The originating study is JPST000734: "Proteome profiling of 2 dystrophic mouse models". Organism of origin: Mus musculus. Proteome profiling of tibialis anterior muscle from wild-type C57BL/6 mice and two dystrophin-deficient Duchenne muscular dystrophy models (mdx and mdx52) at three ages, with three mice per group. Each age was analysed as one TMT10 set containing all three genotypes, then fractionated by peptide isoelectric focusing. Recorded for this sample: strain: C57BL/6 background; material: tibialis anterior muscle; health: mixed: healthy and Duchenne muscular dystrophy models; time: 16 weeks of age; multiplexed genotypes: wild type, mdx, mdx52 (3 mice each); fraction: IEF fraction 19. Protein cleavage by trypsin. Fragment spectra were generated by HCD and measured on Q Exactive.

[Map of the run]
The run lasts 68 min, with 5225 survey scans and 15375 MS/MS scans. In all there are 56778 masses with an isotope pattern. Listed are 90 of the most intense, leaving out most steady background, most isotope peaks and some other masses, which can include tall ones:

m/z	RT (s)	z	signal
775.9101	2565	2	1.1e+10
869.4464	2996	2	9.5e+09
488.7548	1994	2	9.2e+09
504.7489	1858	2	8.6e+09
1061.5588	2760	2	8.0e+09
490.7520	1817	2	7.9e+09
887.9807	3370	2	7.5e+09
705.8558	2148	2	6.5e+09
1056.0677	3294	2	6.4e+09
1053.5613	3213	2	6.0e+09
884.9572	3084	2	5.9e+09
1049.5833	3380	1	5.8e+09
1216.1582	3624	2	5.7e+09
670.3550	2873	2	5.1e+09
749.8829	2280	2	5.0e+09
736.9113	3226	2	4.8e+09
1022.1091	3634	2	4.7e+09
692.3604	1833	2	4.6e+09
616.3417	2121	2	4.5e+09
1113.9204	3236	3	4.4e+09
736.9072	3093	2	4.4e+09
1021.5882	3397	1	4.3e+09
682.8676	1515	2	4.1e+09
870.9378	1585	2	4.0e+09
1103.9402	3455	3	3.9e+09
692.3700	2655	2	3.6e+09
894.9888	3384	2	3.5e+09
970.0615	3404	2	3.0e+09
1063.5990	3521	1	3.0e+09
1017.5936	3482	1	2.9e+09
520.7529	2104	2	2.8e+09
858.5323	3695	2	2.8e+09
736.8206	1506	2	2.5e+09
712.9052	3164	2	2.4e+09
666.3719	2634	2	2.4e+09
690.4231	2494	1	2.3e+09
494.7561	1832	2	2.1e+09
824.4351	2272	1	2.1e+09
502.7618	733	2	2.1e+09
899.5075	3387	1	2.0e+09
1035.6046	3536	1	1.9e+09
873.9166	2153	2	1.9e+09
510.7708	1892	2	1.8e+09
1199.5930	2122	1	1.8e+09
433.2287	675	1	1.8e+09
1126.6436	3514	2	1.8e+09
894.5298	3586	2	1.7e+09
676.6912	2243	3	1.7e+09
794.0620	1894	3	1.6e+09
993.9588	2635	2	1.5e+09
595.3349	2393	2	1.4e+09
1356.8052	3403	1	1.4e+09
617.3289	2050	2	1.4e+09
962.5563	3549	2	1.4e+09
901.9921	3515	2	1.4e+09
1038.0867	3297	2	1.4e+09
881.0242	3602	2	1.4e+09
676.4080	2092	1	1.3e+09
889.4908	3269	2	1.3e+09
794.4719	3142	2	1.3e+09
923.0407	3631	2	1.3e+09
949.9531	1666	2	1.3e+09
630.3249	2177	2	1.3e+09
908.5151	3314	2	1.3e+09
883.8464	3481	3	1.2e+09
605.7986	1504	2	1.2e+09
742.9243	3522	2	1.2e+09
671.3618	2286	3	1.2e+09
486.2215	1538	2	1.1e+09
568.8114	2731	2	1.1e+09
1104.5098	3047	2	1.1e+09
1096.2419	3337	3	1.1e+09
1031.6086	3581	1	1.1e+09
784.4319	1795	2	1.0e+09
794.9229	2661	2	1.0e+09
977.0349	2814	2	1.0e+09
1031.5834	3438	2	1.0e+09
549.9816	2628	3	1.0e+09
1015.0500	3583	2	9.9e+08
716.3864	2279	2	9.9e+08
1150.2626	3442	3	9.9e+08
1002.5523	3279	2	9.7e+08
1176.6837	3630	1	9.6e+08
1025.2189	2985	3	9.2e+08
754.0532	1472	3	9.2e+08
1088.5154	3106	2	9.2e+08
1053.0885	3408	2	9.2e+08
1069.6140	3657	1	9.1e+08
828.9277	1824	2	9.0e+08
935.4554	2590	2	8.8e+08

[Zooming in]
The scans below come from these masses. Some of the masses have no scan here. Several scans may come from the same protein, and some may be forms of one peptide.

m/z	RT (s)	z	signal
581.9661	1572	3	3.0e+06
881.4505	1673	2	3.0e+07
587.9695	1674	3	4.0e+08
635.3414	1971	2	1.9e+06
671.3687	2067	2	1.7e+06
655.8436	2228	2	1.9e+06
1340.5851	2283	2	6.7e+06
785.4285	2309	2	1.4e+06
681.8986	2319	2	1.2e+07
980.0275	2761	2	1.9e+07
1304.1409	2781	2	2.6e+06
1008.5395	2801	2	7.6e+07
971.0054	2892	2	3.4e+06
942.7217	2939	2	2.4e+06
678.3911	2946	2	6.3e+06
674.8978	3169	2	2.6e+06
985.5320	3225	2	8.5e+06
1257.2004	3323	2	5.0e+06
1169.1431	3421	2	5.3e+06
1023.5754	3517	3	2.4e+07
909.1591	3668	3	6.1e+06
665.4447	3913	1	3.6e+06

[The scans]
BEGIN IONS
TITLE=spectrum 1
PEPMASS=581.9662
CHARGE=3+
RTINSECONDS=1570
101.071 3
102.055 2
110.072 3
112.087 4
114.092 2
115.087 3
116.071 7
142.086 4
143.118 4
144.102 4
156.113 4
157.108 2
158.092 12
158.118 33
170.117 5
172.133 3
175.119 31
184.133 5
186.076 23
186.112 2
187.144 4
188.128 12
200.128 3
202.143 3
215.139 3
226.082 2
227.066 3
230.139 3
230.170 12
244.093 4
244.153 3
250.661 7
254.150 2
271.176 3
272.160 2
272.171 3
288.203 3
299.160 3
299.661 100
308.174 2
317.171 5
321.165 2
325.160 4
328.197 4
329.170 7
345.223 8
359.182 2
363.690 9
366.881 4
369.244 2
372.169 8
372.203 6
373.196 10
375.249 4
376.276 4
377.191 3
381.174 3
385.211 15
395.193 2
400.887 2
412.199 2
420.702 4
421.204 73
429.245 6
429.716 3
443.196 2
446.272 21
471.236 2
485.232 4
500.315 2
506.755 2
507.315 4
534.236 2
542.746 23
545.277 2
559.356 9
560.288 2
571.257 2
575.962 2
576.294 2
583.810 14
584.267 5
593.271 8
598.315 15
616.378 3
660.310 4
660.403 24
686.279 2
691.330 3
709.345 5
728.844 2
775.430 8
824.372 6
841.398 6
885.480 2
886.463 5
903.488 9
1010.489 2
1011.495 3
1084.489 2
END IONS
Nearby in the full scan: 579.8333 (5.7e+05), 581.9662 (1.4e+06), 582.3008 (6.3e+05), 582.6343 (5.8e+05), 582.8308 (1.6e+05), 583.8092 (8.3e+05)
Peaks accounted for: no ion series assigned
Peptide: none found

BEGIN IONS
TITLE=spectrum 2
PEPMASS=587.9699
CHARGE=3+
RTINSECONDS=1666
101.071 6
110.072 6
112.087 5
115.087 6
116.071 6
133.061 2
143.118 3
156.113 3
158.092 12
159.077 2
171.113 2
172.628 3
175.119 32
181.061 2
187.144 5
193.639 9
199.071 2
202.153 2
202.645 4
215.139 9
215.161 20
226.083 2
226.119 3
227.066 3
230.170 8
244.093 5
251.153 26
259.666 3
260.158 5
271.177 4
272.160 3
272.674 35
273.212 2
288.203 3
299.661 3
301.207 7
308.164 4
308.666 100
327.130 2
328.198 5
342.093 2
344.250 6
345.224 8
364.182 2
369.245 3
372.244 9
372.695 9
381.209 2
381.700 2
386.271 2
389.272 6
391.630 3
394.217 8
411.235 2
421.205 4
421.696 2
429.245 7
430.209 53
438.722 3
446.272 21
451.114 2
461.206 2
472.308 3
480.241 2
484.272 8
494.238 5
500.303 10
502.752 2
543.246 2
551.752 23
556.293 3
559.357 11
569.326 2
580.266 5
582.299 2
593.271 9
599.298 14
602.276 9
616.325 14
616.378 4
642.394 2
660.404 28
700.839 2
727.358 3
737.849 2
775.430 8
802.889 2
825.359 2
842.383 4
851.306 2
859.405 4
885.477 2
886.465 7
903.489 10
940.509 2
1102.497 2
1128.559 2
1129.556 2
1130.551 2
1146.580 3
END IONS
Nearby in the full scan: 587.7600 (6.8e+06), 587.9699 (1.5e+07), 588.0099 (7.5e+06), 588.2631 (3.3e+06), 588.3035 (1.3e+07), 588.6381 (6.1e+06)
Peaks accounted for:
m/z 175.119: y1
m/z 288.203: y2
m/z 345.224: y3
m/z 446.272: y4
m/z 559.357: y5
m/z 660.404: y6
m/z 775.430: y7
m/z 903.489: y8
m/z 1146.580: y10
m/z 386.271: b1
m/z 193.639: b1++
m/z 251.153: b2++
m/z 616.325: b3
m/z 308.666: b3++
m/z 372.695: b4++
m/z 859.405: b5
m/z 430.209: b5++
m/z 494.238: b6++
m/z 1102.497: b7
m/z 551.752: b7++
m/z 602.276: b8++
m/z 737.849: b11++
m/z 158.092: y1-NH3
m/z 271.177: y2-NH3
m/z 328.198: y3-NH3
m/z 429.245: y4-NH3
m/z 642.394: y6-H2O
m/z 885.477: y8-H2O
m/z 886.465: y8-NH3
m/z 1128.559: y10-H2O
m/z 1129.556: y10-NH3
m/z 484.272: b2-NH3
m/z 599.298: b3-NH3
m/z 299.661: b3-H2O++
m/z 727.358: b4-NH3
m/z 364.182: b4-NH3++
m/z 842.383: b5-NH3
m/z 421.205: b5-H2O++
m/z 421.696: b5-NH3++
m/z 593.271: b8-H2O++
m/z 582.299: precursor-NH3+++
m/z 143.118: int GL-CO
m/z 159.077: int TG
m/z 171.113: int GL
m/z 187.144: int TI-CO
m/z 215.139: int TI
m/z 244.093: int DQ
m/z 272.160: int ITG
m/z 101.071: immonium Q
m/z 112.087: immonium R-NH3
m/z 230.170: whole tag
m/z 1130.551: y10-NH3 iso1
Peptide: (tmt)-RN(deam)DQDQDTITGLR, probability 0.99
From: Nebulin (Neb, A0A571BF58)

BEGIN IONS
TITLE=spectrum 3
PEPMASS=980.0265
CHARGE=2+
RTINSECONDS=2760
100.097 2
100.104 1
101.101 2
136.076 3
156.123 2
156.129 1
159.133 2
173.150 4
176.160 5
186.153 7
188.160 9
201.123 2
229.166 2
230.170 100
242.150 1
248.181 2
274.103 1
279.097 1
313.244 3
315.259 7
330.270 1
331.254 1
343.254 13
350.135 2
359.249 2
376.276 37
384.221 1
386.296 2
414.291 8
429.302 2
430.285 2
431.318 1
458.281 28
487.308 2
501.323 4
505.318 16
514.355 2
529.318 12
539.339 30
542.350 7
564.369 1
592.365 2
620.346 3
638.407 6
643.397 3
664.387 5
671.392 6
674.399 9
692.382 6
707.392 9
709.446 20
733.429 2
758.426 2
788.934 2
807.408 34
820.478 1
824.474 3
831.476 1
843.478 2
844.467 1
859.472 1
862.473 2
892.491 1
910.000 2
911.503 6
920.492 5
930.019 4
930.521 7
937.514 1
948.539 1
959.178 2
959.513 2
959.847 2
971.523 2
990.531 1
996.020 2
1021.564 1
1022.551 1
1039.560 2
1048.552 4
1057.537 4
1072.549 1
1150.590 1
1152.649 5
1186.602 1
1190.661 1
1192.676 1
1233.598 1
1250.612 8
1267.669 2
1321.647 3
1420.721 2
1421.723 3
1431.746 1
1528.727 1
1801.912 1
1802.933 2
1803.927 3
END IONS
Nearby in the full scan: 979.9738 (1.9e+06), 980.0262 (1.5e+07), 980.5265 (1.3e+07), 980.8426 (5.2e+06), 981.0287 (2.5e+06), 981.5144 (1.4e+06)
Peaks accounted for:
m/z 376.276: y1
m/z 539.339: y2
m/z 638.407: y3
m/z 709.446: y4
m/z 824.474: y5
m/z 911.503: y6
m/z 1039.560: y7
m/z 1152.649: y8
m/z 1267.669: y9
m/z 458.281: b1
m/z 529.318: b2
m/z 692.382: b3
m/z 807.408: b4
m/z 920.492: b5
m/z 1048.552: b6
m/z 1250.612: b8
m/z 1321.647: b9
m/z 1420.721: b10
m/z 359.249: y1-NH3
m/z 430.285: a1
m/z 501.323: a2
m/z 664.387: a3
m/z 971.523: precursor-NH3++
m/z 242.150: int LQ
m/z 274.103: int SDA
m/z 279.097: int YD
m/z 350.135: int AYD
m/z 136.076: immonium Y
m/z 230.170: whole tag
m/z 1421.723: b10 iso1
Peptide: (tmt)-K(succ)AYDLQSDAVYK(tmt), probability 0.90
From: Nebulin (Neb, A0A571BF58)

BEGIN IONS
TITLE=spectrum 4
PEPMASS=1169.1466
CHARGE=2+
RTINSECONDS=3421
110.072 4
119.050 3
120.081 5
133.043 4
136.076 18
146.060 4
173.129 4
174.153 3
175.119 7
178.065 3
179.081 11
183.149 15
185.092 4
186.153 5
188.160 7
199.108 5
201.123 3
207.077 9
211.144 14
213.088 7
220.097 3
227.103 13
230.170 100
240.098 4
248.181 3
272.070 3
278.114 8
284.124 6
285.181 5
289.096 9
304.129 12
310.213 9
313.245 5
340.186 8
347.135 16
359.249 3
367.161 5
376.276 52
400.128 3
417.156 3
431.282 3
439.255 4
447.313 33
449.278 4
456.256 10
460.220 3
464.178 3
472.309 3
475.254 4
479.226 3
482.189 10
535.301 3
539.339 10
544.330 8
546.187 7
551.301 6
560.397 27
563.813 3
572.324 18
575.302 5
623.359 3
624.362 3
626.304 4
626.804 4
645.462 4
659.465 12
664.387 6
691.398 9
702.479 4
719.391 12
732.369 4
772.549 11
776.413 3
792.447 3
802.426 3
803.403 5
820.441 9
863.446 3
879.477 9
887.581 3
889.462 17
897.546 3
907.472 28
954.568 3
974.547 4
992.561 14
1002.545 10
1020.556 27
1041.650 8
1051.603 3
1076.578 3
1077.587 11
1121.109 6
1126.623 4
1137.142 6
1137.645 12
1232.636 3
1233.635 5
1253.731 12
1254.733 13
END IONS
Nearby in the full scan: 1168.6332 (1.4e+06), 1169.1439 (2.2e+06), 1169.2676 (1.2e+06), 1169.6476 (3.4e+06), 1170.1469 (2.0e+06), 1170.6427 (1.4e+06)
Peaks accounted for:
m/z 376.276: y1
m/z 447.313: y2
m/z 560.397: y3
m/z 659.465: y4
m/z 772.549: y5
m/z 887.581: y6
m/z 572.324: b2
m/z 719.391: b3
m/z 820.441: b4
m/z 907.472: b5
m/z 1020.556: b6
m/z 1232.636: b8
m/z 359.249: y1-NH3
m/z 1041.650: y8-CH4SO
m/z 1253.731: y10-CH4SO
m/z 802.426: b4-H2O
m/z 1002.545: b6-H2O
m/z 544.330: a2
m/z 691.398: a3
m/z 792.447: a4
m/z 879.477: a5
m/z 992.561: a6
m/z 1137.142: precursor-CH4SO++
m/z 284.124: int PDA
m/z 546.187: int PDAM(ox)D
m/z 120.081: immonium F
m/z 230.170: whole tag
m/z 1137.645: precursor-CH4SO++ iso1
m/z 1254.733: y10-CH4SO iso1
Peptide: (tmt)-NK(succ)FTSIPDAM(ox)DIVLAK(tmt), probability 0.90
From: Nebulin (Neb, A0A571BF58)

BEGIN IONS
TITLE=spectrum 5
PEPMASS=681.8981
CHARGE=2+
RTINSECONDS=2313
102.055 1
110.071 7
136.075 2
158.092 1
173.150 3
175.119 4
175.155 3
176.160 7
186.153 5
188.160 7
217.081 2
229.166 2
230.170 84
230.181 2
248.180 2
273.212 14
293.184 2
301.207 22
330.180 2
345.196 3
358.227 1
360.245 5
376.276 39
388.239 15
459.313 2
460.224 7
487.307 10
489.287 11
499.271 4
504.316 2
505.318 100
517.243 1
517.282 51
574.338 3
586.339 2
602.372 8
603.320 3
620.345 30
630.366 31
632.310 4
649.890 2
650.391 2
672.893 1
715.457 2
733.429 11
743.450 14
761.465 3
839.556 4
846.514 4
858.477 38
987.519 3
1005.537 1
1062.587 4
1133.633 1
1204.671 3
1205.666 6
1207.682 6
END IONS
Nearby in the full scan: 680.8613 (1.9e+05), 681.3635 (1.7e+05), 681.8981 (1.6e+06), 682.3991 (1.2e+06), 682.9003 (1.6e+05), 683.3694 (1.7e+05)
Peaks accounted for:
m/z 376.276: y1
m/z 505.318: y2
m/z 620.345: y3
m/z 733.429: y4
m/z 846.514: y5
m/z 1062.587: y7
m/z 301.207: b1
m/z 388.239: b2
m/z 517.282: b3
m/z 630.366: b4
m/z 743.450: b5
m/z 858.477: b6
m/z 987.519: b7
m/z 487.307: y2-H2O
m/z 603.320: y3-NH3
m/z 499.271: b3-H2O
m/z 273.212: a1
m/z 360.245: a2
m/z 489.287: a3
m/z 602.372: a4
m/z 715.457: a5
m/z 672.893: precursor-H2O++
m/z 217.081: int SE
m/z 102.055: immonium E
m/z 230.170: whole tag
Peptide: (tmt)-ASEILN(deam)EK(tmt), probability 0.99
From: Nebulin (Neb, A0A571BF58)

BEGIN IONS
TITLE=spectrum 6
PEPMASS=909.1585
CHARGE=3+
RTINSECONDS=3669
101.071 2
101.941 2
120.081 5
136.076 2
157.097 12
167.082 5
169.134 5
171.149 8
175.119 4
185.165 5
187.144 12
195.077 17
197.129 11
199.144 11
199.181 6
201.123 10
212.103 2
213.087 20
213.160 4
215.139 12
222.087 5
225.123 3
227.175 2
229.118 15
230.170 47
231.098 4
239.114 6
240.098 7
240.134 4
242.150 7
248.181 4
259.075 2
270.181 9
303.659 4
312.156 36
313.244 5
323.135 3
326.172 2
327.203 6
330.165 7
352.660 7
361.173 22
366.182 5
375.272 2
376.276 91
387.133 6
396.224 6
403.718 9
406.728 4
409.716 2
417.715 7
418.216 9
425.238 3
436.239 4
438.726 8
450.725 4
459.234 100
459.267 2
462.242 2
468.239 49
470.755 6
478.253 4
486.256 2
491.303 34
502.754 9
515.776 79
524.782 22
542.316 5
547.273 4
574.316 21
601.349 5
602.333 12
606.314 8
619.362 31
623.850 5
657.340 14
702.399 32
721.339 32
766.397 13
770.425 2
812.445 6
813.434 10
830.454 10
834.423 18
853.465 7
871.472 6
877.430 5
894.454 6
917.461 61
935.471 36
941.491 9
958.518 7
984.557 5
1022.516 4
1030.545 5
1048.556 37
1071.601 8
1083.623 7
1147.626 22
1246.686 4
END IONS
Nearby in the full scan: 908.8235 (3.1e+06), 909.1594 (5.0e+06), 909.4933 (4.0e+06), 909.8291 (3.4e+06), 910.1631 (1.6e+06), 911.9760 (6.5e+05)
Peaks accounted for: no ion series assigned
Peptide: no peptide assigned

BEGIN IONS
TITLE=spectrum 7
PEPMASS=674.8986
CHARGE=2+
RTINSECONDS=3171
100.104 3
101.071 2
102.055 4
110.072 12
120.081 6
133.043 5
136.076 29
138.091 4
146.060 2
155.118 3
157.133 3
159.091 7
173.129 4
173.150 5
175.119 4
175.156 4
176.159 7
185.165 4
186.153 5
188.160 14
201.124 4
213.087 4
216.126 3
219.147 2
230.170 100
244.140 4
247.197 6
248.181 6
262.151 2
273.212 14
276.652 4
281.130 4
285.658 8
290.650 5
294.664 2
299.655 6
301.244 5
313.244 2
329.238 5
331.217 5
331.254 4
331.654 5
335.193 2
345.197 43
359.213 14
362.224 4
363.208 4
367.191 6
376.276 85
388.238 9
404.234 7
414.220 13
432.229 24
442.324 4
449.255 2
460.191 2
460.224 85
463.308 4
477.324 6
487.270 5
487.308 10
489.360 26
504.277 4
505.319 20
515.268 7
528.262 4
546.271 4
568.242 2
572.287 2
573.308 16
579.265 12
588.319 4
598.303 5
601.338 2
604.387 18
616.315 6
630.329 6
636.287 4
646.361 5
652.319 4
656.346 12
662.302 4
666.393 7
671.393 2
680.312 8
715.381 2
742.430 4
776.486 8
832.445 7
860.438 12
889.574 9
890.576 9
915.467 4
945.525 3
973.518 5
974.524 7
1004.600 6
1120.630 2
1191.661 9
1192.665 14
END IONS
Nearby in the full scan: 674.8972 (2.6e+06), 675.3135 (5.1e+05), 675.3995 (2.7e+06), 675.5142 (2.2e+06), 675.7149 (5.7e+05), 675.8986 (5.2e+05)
Peaks accounted for:
m/z 376.276: y1
m/z 489.360: y2
m/z 776.486: y4
m/z 889.574: y5
m/z 1004.600: y6
m/z 345.197: b1
m/z 460.224: b2
m/z 573.308: b3
m/z 860.438: b5
m/z 973.518: b6
m/z 656.346: b4-H2O
m/z 432.229: a2
m/z 832.445: a5
m/z 945.525: a6
m/z 159.091: immonium W
m/z 230.170: whole tag
m/z 890.576: y5 iso1
Peptide: (tmt)-DDLTWLK(tmt), probability 0.95
From: Nebulin (Neb, A0A571BF58)

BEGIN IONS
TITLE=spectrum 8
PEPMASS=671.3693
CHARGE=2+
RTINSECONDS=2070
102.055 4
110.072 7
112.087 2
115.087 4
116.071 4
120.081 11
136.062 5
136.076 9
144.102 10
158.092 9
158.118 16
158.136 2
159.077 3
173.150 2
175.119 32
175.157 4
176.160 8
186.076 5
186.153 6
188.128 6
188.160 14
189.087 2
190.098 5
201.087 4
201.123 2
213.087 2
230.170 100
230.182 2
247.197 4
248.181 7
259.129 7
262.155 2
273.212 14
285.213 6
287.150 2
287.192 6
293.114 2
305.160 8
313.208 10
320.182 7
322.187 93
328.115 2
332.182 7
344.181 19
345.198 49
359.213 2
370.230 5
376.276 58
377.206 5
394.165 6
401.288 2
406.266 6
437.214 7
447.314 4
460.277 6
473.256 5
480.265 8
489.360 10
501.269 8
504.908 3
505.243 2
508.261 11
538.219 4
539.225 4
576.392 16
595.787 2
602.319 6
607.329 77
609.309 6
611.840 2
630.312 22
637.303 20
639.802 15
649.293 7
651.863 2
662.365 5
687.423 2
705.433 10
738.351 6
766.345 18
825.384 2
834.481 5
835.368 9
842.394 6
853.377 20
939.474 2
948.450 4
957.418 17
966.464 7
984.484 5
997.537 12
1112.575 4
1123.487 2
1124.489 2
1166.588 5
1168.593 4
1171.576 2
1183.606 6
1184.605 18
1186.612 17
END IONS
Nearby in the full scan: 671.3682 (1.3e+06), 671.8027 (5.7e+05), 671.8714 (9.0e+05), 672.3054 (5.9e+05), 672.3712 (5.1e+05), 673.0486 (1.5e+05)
Peaks accounted for:
m/z 376.276: y1
m/z 489.360: y2
m/z 576.392: y3
m/z 705.433: y4
m/z 834.481: y5
m/z 997.537: y6
m/z 345.198: b1
m/z 508.261: b2
m/z 637.303: b3
m/z 766.345: b4
m/z 853.377: b5
m/z 966.464: b6
m/z 687.423: y4-H2O
m/z 835.368: b5-H2O
m/z 948.450: b6-H2O
m/z 480.265: a2
m/z 609.309: a3
m/z 738.351: a4
m/z 825.384: a5
m/z 662.365: precursor-H2O++
m/z 102.055: immonium E
m/z 136.076: immonium Y
m/z 230.170: whole tag
Peptide: (tmt)-DYEESIK(tmt), probability 0.99
From: Nebulin (Neb, A0A571BF58)

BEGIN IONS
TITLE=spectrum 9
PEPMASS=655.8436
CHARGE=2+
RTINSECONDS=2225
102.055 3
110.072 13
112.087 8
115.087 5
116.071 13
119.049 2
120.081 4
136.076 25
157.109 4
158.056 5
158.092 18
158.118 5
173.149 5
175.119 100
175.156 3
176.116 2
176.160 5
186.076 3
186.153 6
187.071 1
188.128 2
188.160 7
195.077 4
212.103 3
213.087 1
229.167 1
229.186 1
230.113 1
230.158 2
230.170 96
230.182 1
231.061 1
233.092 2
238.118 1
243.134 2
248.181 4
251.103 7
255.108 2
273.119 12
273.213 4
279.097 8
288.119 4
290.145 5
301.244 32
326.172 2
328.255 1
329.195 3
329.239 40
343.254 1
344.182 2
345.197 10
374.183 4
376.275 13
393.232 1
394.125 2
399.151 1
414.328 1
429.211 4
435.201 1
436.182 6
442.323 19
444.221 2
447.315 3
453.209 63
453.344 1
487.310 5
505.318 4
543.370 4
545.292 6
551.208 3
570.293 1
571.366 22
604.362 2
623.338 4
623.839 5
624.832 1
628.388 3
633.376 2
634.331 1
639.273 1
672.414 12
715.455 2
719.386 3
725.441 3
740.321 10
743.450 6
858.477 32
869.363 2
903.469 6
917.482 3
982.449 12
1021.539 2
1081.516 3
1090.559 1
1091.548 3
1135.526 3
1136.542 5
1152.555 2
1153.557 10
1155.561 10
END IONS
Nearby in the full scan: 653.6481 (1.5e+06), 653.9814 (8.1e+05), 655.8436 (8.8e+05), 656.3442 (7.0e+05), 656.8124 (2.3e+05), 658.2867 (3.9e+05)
Peaks accounted for:
m/z 175.119: y1
m/z 290.145: y2
m/z 453.209: y3
m/z 639.273: y5
m/z 740.321: y6
m/z 869.363: y7
m/z 982.449: y8
m/z 329.239: b1
m/z 442.323: b2
m/z 571.366: b3
m/z 672.414: b4
m/z 743.450: b5
m/z 858.477: b6
m/z 1021.539: b7
m/z 157.109: y1-H2O
m/z 158.092: y1-NH3
m/z 273.119: y2-NH3
m/z 435.201: y3-H2O
m/z 436.182: y3-NH3
m/z 551.208: y4-NH3
m/z 725.441: b5-H2O
m/z 301.244: a1
m/z 414.328: a2
m/z 543.370: a3
m/z 715.455: a5
m/z 187.071: int AD
m/z 243.134: int LE
m/z 251.103: int DY-CO
m/z 279.097: int DY
m/z 288.119: int TAD
m/z 326.172: int LET-H2O
m/z 344.182: int LET
m/z 394.125: int DYD
m/z 102.055: immonium E
m/z 112.087: immonium R-NH3
m/z 136.076: immonium Y
m/z 230.170: whole tag
Peptide: (tmt)-VLETADYDR, probability 0.99
From: Nebulin (Neb, A0A571BF58)

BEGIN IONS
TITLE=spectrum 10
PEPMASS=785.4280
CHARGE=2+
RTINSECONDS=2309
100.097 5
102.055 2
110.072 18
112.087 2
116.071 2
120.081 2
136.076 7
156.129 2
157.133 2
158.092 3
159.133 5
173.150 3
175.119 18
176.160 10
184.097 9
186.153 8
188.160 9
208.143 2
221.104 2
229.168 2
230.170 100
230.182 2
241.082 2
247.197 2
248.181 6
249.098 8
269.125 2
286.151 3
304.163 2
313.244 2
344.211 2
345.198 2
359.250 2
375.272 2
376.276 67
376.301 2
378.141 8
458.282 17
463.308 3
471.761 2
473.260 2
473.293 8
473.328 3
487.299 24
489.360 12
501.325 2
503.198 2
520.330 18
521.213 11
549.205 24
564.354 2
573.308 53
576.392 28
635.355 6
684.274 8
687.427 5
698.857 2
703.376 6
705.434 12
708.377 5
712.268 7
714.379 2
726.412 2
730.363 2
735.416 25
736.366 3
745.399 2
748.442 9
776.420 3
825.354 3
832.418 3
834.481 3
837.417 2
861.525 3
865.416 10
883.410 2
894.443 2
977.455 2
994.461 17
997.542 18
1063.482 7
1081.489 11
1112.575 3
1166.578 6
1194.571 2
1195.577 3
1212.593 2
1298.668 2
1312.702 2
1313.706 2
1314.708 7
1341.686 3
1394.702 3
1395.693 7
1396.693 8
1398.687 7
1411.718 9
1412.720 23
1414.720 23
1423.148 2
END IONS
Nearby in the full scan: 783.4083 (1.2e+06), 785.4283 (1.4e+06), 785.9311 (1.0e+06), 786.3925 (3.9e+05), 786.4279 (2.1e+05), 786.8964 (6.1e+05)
Compared with scan 8, the neutral mass is about 228.12 Da heavier. Shared peaks include scan 8's y1, y2, y3, y4, y5 and y6. Moved by the same mass: scan 8's b1 to 573.308 (b2 here), b2 to 736.366 (b3 here), b3 to 865.416 (b4 here), b4 to 994.461 (b5 here), b5 to 1081.489 (b6 here).
Peaks accounted for:
m/z 376.276: y1
m/z 489.360: y2
m/z 576.392: y3
m/z 705.434: y4
m/z 834.481: y5
m/z 997.542: y6
m/z 1112.575: y7
m/z 458.282: b1
m/z 573.308: b2
m/z 736.366: b3
m/z 865.416: b4
m/z 994.461: b5
m/z 1081.489: b6
m/z 1194.571: b7
m/z 359.250: y1-NH3
m/z 687.427: y4-H2O
m/z 1063.482: b6-H2O
m/z 708.377: a3
m/z 837.417: a4
m/z 1166.578: a7
m/z 776.420: precursor-H2O++
m/z 102.055: immonium E
m/z 136.076: immonium Y
m/z 230.170: whole tag
Peptide: (tmt)-K(succ)DYEESIK(tmt), probability 0.90
From: Nebulin (Neb, A0A571BF58)

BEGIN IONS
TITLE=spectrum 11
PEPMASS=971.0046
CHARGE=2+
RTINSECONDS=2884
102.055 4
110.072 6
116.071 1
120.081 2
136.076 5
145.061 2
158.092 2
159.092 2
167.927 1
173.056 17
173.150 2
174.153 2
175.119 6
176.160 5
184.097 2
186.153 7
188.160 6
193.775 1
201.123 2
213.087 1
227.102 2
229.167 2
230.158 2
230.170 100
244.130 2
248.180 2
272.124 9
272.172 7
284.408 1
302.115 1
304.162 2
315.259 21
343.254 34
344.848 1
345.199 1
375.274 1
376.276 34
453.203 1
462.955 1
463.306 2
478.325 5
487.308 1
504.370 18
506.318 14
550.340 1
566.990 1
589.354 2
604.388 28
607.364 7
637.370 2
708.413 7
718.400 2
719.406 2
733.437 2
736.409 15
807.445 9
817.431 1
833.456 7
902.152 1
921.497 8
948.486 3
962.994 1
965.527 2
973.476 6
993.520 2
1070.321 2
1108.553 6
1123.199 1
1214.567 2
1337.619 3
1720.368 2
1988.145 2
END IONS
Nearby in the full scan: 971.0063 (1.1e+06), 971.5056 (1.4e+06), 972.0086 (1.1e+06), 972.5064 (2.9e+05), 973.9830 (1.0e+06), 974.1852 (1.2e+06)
Peaks accounted for:
m/z 376.276: y1
m/z 604.388: y2
m/z 719.406: y3
m/z 833.456: y4
m/z 948.486: y5
m/z 343.254: b1
m/z 506.318: b2
m/z 607.364: b3
m/z 736.409: b4
m/z 807.445: b5
m/z 993.520: b6
m/z 1108.553: b7
m/z 1337.619: b9
m/z 589.354: b3-H2O
m/z 718.400: b4-H2O
m/z 315.259: a1
m/z 478.325: a2
m/z 708.413: a4
m/z 965.527: a6
m/z 302.115: int WD
m/z 102.055: immonium E
m/z 136.076: immonium Y
m/z 159.092: immonium W
m/z 230.170: whole tag
Peptide: (tmt)-LYTEAWDNDK(succ)K(tmt), probability 0.90
From: Nebulin (Neb, A0A571BF58)

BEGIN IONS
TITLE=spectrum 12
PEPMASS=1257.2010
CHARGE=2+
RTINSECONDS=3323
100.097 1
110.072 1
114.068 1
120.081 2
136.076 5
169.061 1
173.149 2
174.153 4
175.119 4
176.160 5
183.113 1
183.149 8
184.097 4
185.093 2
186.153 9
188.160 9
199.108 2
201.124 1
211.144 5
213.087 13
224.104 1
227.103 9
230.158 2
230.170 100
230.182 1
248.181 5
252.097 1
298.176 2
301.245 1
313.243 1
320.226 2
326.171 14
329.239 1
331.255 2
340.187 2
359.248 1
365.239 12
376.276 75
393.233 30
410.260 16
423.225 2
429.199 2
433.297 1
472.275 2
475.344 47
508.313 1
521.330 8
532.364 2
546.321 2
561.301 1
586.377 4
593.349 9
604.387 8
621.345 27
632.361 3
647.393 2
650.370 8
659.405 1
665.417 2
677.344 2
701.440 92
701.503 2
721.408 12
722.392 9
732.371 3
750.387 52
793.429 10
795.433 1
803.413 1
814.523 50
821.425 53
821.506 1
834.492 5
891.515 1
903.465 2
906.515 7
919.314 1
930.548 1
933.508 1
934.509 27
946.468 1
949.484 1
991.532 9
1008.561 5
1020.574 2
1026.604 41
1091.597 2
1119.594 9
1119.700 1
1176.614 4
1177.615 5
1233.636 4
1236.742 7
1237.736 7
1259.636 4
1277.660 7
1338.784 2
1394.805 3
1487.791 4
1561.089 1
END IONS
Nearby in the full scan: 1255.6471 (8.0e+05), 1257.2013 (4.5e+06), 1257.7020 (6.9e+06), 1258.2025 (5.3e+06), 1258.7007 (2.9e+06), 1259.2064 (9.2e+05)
Peaks accounted for:
m/z 376.276: y1
m/z 475.344: y2
m/z 604.387: y3
m/z 701.440: y4
m/z 814.523: y5
m/z 1026.604: y7
m/z 1236.742: y9
m/z 1394.805: y11
m/z 393.233: b1
m/z 621.345: b2
m/z 750.387: b3
m/z 821.425: b4
m/z 934.509: b5
m/z 991.532: b6
m/z 1119.594: b7
m/z 1176.614: b8
m/z 1277.660: b9
m/z 1487.791: b11
m/z 359.248: y1-NH3
m/z 586.377: y3-H2O
m/z 732.371: b3-H2O
m/z 803.413: b4-H2O
m/z 1259.636: b9-H2O
m/z 365.239: a1
m/z 593.349: a2
m/z 722.392: a3
m/z 793.429: a4
m/z 906.515: a5
m/z 1091.597: a7
m/z 183.149: int PI-CO
m/z 185.093: int PD-CO
m/z 199.108: int TP
m/z 211.144: int PI
m/z 213.087: int PD
m/z 227.103: int PE
m/z 326.171: int IPD
m/z 340.187: int LPE
m/z 423.225: int PIPD
m/z 429.199: int K(succ)EA
m/z 136.076: immonium Y
m/z 230.170: whole tag
m/z 1177.615: b8 iso1
m/z 1237.736: y9 iso1
Peptide: (tmt)-YK(succ)EAIGQGTPIPDLPEVK(tmt), probability 0.90
From: Nebulin (Neb, A0A571BF58)

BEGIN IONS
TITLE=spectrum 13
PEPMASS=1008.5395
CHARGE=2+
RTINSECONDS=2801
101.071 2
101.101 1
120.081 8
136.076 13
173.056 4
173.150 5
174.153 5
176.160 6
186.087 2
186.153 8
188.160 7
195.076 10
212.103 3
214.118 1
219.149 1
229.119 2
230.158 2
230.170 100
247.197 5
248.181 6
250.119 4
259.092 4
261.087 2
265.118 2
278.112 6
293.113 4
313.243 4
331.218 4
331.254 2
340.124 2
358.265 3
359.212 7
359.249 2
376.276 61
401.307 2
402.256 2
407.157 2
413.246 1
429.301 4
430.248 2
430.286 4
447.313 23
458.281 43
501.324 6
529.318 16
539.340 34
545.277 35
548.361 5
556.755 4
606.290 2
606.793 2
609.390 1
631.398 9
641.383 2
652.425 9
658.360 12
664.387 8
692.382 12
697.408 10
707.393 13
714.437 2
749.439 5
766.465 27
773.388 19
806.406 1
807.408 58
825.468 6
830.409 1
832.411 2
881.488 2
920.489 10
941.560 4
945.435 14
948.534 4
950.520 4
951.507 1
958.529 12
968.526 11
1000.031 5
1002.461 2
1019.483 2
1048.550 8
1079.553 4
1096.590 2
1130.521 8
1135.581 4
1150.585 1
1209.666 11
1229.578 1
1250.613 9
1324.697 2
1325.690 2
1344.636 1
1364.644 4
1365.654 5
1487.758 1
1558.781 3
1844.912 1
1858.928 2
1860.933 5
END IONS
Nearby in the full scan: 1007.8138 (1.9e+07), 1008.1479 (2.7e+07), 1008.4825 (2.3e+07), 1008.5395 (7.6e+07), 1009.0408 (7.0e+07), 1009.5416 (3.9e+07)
Peaks accounted for:
m/z 376.276: y1
m/z 539.340: y2
m/z 652.425: y3
m/z 766.465: y4
m/z 881.488: y5
m/z 968.526: y6
m/z 1096.590: y7
m/z 1209.666: y8
m/z 1324.697: y9
m/z 1487.758: y10
m/z 1558.781: y11
m/z 458.281: b1
m/z 529.318: b2
m/z 692.382: b3
m/z 807.408: b4
m/z 920.489: b5
m/z 1048.550: b6
m/z 1135.581: b7
m/z 1250.613: b8
m/z 1364.644: b9
m/z 358.265: y1-H2O
m/z 359.249: y1-NH3
m/z 749.439: y4-NH3
m/z 950.520: y6-H2O
m/z 951.507: y6-NH3
m/z 1079.553: y7-NH3
m/z 430.286: a1
m/z 501.324: a2
m/z 664.387: a3
m/z 1000.031: precursor-NH3++
m/z 229.119: int DL
m/z 101.071: immonium Q
m/z 136.076: immonium Y
m/z 230.170: whole tag
m/z 1325.690: y9 iso1
m/z 1365.654: b9 iso1
Peptide: (tmt)-K(succ)AYDLQSDNLYK(tmt), probability 0.90
From: Nebulin (Neb, A0A571BF58)

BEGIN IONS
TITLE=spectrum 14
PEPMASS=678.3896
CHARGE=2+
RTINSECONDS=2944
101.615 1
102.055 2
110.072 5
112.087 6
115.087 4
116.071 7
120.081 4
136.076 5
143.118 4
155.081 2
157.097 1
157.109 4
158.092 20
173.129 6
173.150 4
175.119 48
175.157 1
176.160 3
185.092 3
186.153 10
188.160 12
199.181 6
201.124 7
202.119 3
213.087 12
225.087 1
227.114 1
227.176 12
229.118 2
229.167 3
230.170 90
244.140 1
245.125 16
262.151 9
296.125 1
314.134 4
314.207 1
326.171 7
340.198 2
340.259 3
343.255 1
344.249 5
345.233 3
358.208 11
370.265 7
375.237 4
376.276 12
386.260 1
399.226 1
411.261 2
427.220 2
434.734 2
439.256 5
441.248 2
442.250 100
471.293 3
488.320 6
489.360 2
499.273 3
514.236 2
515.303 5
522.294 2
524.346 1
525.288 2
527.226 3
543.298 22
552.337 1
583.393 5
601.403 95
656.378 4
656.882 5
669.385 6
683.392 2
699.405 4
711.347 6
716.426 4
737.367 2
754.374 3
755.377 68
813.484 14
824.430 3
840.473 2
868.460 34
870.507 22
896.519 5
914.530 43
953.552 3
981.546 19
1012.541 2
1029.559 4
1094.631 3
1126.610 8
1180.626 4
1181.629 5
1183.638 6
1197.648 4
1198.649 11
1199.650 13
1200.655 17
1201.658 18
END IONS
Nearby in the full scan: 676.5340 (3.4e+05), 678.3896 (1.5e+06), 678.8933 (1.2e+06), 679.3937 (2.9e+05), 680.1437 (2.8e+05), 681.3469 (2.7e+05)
Peaks accounted for:
m/z 175.119: y1
m/z 262.151: y2
m/z 375.237: y3
m/z 488.320: y4
m/z 601.403: y5
m/z 716.426: y6
m/z 813.484: y7
m/z 914.530: y8
m/z 1029.559: y9
m/z 442.250: b2
m/z 543.298: b3
m/z 755.377: b5
m/z 868.460: b6
m/z 981.546: b7
m/z 1094.631: b8
m/z 157.109: y1-H2O
m/z 158.092: y1-NH3
m/z 244.140: y2-H2O
m/z 245.125: y2-NH3
m/z 358.208: y3-NH3
m/z 471.293: y4-NH3
m/z 583.393: y5-H2O
m/z 699.405: y6-NH3
m/z 896.519: y8-H2O
m/z 1012.541: y9-NH3
m/z 525.288: b3-H2O
m/z 737.367: b5-H2O
m/z 515.303: a3
m/z 840.473: a6
m/z 953.552: a7
m/z 669.385: precursor-H2O++
m/z 173.129: int LS-CO
m/z 185.092: int PD-CO
m/z 199.181: int IL-CO
m/z 201.124: int LS
m/z 213.087: int PD
m/z 227.176: int IL
m/z 229.118: int DI
m/z 296.125: int DTP-H2O
m/z 314.134: int DTP
m/z 314.207: int LLS
m/z 326.171: int PDI
m/z 340.259: int ILL
m/z 427.220: int TPDI
m/z 439.256: int PDIL
m/z 552.337: int PDILL
m/z 112.087: immonium R-NH3
m/z 230.170: whole tag
Peptide: (tmt)-PDTPDILLSR, probability 0.99
From: Nebulin (Neb, A0A571BF58)

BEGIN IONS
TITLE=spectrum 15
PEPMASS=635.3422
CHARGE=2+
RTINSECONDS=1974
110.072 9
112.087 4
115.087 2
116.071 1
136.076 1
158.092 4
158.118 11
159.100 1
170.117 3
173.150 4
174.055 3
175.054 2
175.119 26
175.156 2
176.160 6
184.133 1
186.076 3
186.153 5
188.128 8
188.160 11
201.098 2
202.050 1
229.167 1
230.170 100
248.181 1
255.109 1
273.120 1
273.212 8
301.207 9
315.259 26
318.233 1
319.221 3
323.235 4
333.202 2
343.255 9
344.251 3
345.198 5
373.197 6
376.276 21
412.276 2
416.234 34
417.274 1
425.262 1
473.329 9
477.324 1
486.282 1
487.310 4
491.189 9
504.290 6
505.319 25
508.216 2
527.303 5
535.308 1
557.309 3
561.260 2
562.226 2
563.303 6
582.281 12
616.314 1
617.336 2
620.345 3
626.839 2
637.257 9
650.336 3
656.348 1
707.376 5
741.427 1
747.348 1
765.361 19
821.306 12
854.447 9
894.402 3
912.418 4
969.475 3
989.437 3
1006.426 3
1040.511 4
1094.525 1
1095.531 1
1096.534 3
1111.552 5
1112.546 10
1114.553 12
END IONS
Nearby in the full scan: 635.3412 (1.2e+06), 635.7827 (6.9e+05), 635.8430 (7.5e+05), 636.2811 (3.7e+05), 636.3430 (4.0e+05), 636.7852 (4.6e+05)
Peaks accounted for:
m/z 376.276: y1
m/z 505.319: y2
m/z 620.345: y3
m/z 707.376: y4
m/z 854.447: y5
m/z 969.475: y6
m/z 301.207: b1
m/z 416.234: b2
m/z 563.303: b3
m/z 650.336: b4
m/z 765.361: b5
m/z 894.402: b6
m/z 487.310: y2-H2O
m/z 747.348: b5-H2O
m/z 273.212: a1
m/z 535.308: a3
m/z 230.170: whole tag
Peptide: (tmt)-ADFSN(deam)EK(tmt), probability 0.99
From: Acylphosphatase-2 (Acyp2, P56375)

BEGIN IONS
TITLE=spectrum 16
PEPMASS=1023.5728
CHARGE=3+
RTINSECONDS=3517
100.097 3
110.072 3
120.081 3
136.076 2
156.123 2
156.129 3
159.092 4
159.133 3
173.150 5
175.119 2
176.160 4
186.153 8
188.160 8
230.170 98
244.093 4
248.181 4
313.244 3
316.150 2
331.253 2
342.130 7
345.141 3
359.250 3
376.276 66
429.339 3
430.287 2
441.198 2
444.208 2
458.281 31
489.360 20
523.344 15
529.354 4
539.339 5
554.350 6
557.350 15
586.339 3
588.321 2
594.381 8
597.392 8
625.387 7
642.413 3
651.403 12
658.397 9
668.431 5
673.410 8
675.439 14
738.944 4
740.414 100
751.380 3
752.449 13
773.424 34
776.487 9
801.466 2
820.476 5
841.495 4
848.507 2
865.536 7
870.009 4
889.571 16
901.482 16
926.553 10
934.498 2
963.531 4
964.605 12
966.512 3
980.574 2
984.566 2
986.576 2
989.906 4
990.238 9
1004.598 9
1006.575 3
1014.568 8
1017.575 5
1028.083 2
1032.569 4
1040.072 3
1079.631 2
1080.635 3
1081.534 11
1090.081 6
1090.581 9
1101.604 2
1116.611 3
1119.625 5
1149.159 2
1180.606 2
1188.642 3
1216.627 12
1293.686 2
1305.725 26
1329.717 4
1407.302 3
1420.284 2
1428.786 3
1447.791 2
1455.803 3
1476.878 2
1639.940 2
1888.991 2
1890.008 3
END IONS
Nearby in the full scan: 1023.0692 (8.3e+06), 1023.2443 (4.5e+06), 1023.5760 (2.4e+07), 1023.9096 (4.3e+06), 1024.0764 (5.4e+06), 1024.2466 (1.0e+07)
Peaks accounted for:
m/z 376.276: y1
m/z 489.360: y2
m/z 675.439: y3
m/z 776.487: y4
m/z 889.571: y5
m/z 1004.598: y6
m/z 1119.625: y7
m/z 1476.878: y8
m/z 738.944: y8++
m/z 1639.940: y9
m/z 820.476: y9++
m/z 870.009: y10++
m/z 926.553: y11++
m/z 1305.725: y18++
m/z 458.281: b1
m/z 557.350: b2
m/z 658.397: b3
m/z 773.424: b4
m/z 901.482: b5
m/z 1014.568: b6
m/z 1101.604: b7
m/z 1216.627: b8
m/z 1329.717: b9
m/z 1428.786: b10
m/z 1032.569: b13++
m/z 1090.081: b14++
m/z 359.250: y1-NH3
m/z 539.339: b2-H2O
m/z 1188.642: b16-NH3++
m/z 430.287: a1
m/z 529.354: a2
m/z 986.576: a6
m/z 1017.575: precursor-NH3+++
m/z 244.093: int DQ
m/z 316.150: int VTD
m/z 345.141: int TDQ
m/z 444.208: int VTDQ
m/z 588.321: int K(tmt)DD
m/z 751.380: int YK(tmt)DD
m/z 136.076: immonium Y
m/z 159.092: immonium W
m/z 230.170: whole tag
m/z 1090.581: b14++ iso1
Peptide: (tmt)-K(succ)VTDQISDIVYK(tmt)DDLTWLK(tmt) at M+1, probability 0.90
From: Nebulin (Neb, A0A571BF58)

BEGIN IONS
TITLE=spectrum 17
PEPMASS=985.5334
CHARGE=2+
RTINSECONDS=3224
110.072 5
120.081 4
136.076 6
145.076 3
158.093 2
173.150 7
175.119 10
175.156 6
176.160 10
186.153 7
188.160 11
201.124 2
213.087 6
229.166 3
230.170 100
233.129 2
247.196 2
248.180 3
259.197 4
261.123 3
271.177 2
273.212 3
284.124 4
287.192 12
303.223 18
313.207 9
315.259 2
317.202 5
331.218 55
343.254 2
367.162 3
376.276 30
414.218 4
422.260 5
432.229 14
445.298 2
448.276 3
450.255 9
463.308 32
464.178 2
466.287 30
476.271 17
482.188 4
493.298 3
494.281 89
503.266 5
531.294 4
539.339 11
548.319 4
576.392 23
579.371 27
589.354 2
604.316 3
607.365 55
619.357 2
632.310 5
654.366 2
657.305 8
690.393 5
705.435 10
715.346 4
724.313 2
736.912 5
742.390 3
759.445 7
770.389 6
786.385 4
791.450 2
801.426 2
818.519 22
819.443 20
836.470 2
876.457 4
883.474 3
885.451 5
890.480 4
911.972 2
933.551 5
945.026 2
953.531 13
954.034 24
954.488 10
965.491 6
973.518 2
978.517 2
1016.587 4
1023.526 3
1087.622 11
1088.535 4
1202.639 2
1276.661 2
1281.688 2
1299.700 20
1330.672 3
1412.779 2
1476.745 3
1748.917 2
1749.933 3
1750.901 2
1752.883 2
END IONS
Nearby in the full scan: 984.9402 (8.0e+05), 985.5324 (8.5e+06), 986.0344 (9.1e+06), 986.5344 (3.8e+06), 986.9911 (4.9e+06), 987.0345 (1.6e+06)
Peaks accounted for:
m/z 376.276: y1
m/z 463.308: y2
m/z 576.392: y3
m/z 705.435: y4
m/z 818.519: y5
m/z 933.551: y6
m/z 331.218: b1
m/z 494.281: b2
m/z 607.365: b3
m/z 819.443: b5
m/z 890.480: b6
m/z 445.298: y2-H2O
m/z 1016.587: y7-CH4SO
m/z 1087.622: y8-CH4SO
m/z 1202.639: y9-CH4SO
m/z 1299.700: y10-CH4SO
m/z 1412.779: y11-CH4SO
m/z 476.271: b2-H2O
m/z 589.354: b3-H2O
m/z 973.518: b7-CH4SO
m/z 1330.672: b10-CH4SO
m/z 303.223: a1
m/z 466.287: a2
m/z 579.371: a3
m/z 791.450: a5
m/z 953.531: precursor-CH4SO++
m/z 201.124: int LS
m/z 213.087: int PD
m/z 284.124: int PDA
m/z 136.076: immonium Y
m/z 230.170: whole tag
m/z 954.034: precursor-CH4SO++ iso1
Peptide: (tmt)-TYLPDAM(ox)DLELSK(tmt), probability 0.99
From: Nebulin (Neb, A0A571BF58)

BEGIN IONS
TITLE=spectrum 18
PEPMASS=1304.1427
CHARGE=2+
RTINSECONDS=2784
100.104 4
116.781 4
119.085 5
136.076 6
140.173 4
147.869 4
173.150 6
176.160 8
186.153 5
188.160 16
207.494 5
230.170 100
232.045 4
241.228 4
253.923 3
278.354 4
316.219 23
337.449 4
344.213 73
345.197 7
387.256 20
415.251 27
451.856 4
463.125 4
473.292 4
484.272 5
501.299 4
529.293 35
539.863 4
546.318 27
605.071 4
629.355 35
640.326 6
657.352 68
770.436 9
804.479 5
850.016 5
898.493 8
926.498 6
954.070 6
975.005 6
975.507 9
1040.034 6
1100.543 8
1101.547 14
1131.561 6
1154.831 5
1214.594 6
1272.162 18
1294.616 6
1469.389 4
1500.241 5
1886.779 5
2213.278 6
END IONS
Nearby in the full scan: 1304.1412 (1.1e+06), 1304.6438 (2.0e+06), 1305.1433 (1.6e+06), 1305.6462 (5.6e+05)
Peaks accounted for:
m/z 1131.561: y7
m/z 1294.616: y8
m/z 344.213: b1
m/z 415.251: b2
m/z 529.293: b3
m/z 657.352: b4
m/z 770.436: b5
m/z 898.493: b6
m/z 1214.594: b9
m/z 975.005: b13++
m/z 640.326: b4-NH3
m/z 316.219: a1
m/z 387.256: a2
m/z 501.299: a3
m/z 629.355: a4
m/z 473.292: int K(tmt)D
m/z 136.076: immonium Y
m/z 230.170: whole tag
m/z 975.507: b13++ iso1
Peptide: (tmt)-NANQIQSDNVYK(tmt)DEYNSF, probability 0.99
From: Nebulin (Neb, A0A571BF58)

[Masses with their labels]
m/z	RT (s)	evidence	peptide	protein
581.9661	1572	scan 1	no label	-
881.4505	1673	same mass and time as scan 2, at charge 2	(tmt)-RN(deam)DQDQDTITGLR	Neb
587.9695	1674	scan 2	(tmt)-RN(deam)DQDQDTITGLR	Neb
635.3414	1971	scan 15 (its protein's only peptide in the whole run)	(tmt)-ADFSN(deam)EK(tmt)	Acyp2 (rests on one peptide)
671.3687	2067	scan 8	(tmt)-DYEESIK(tmt)	Neb
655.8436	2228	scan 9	(tmt)-VLETADYDR	Neb
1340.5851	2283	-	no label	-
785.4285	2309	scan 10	(tmt)-K(succ)DYEESIK(tmt)	Neb
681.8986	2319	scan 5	(tmt)-ASEILN(deam)EK(tmt)	Neb
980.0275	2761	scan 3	(tmt)-K(succ)AYDLQSDAVYK(tmt)	Neb
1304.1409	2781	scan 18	(tmt)-NANQIQSDNVYK(tmt)DEYNSF	Neb
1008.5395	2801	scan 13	(tmt)-K(succ)AYDLQSDNLYK(tmt)	Neb
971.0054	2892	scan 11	(tmt)-LYTEAWDNDK(succ)K(tmt)	Neb
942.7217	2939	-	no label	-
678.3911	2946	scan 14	(tmt)-PDTPDILLSR	Neb
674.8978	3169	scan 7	(tmt)-DDLTWLK(tmt)	Neb
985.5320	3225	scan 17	(tmt)-TYLPDAM(ox)DLELSK(tmt)	Neb
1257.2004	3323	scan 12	(tmt)-YK(succ)EAIGQGTPIPDLPEVK(tmt)	Neb
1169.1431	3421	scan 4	(tmt)-NK(succ)FTSIPDAM(ox)DIVLAK(tmt)	Neb
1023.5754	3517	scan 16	(tmt)-K(succ)VTDQISDIVYK(tmt)DDLTWLK(tmt) at M+1	Neb
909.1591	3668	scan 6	no label	-
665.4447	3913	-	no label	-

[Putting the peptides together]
- Scans 2, 3, 4, 5, 7, 8, 9, 10, 11, 12, 13, 14, 16, 17 and 18: 15 peptides of Nebulin (Neb, A0A571BF58). These scans cover residues 970-977, 1164-1176, 1421-1438, 1759-1768, 2449-2464, 3612-3623, 3689-3699, 3855-3866, 5407-5415, 5558-5576, 6698-6705, 6944-6961 and 7339-7351 of its 7523 residues.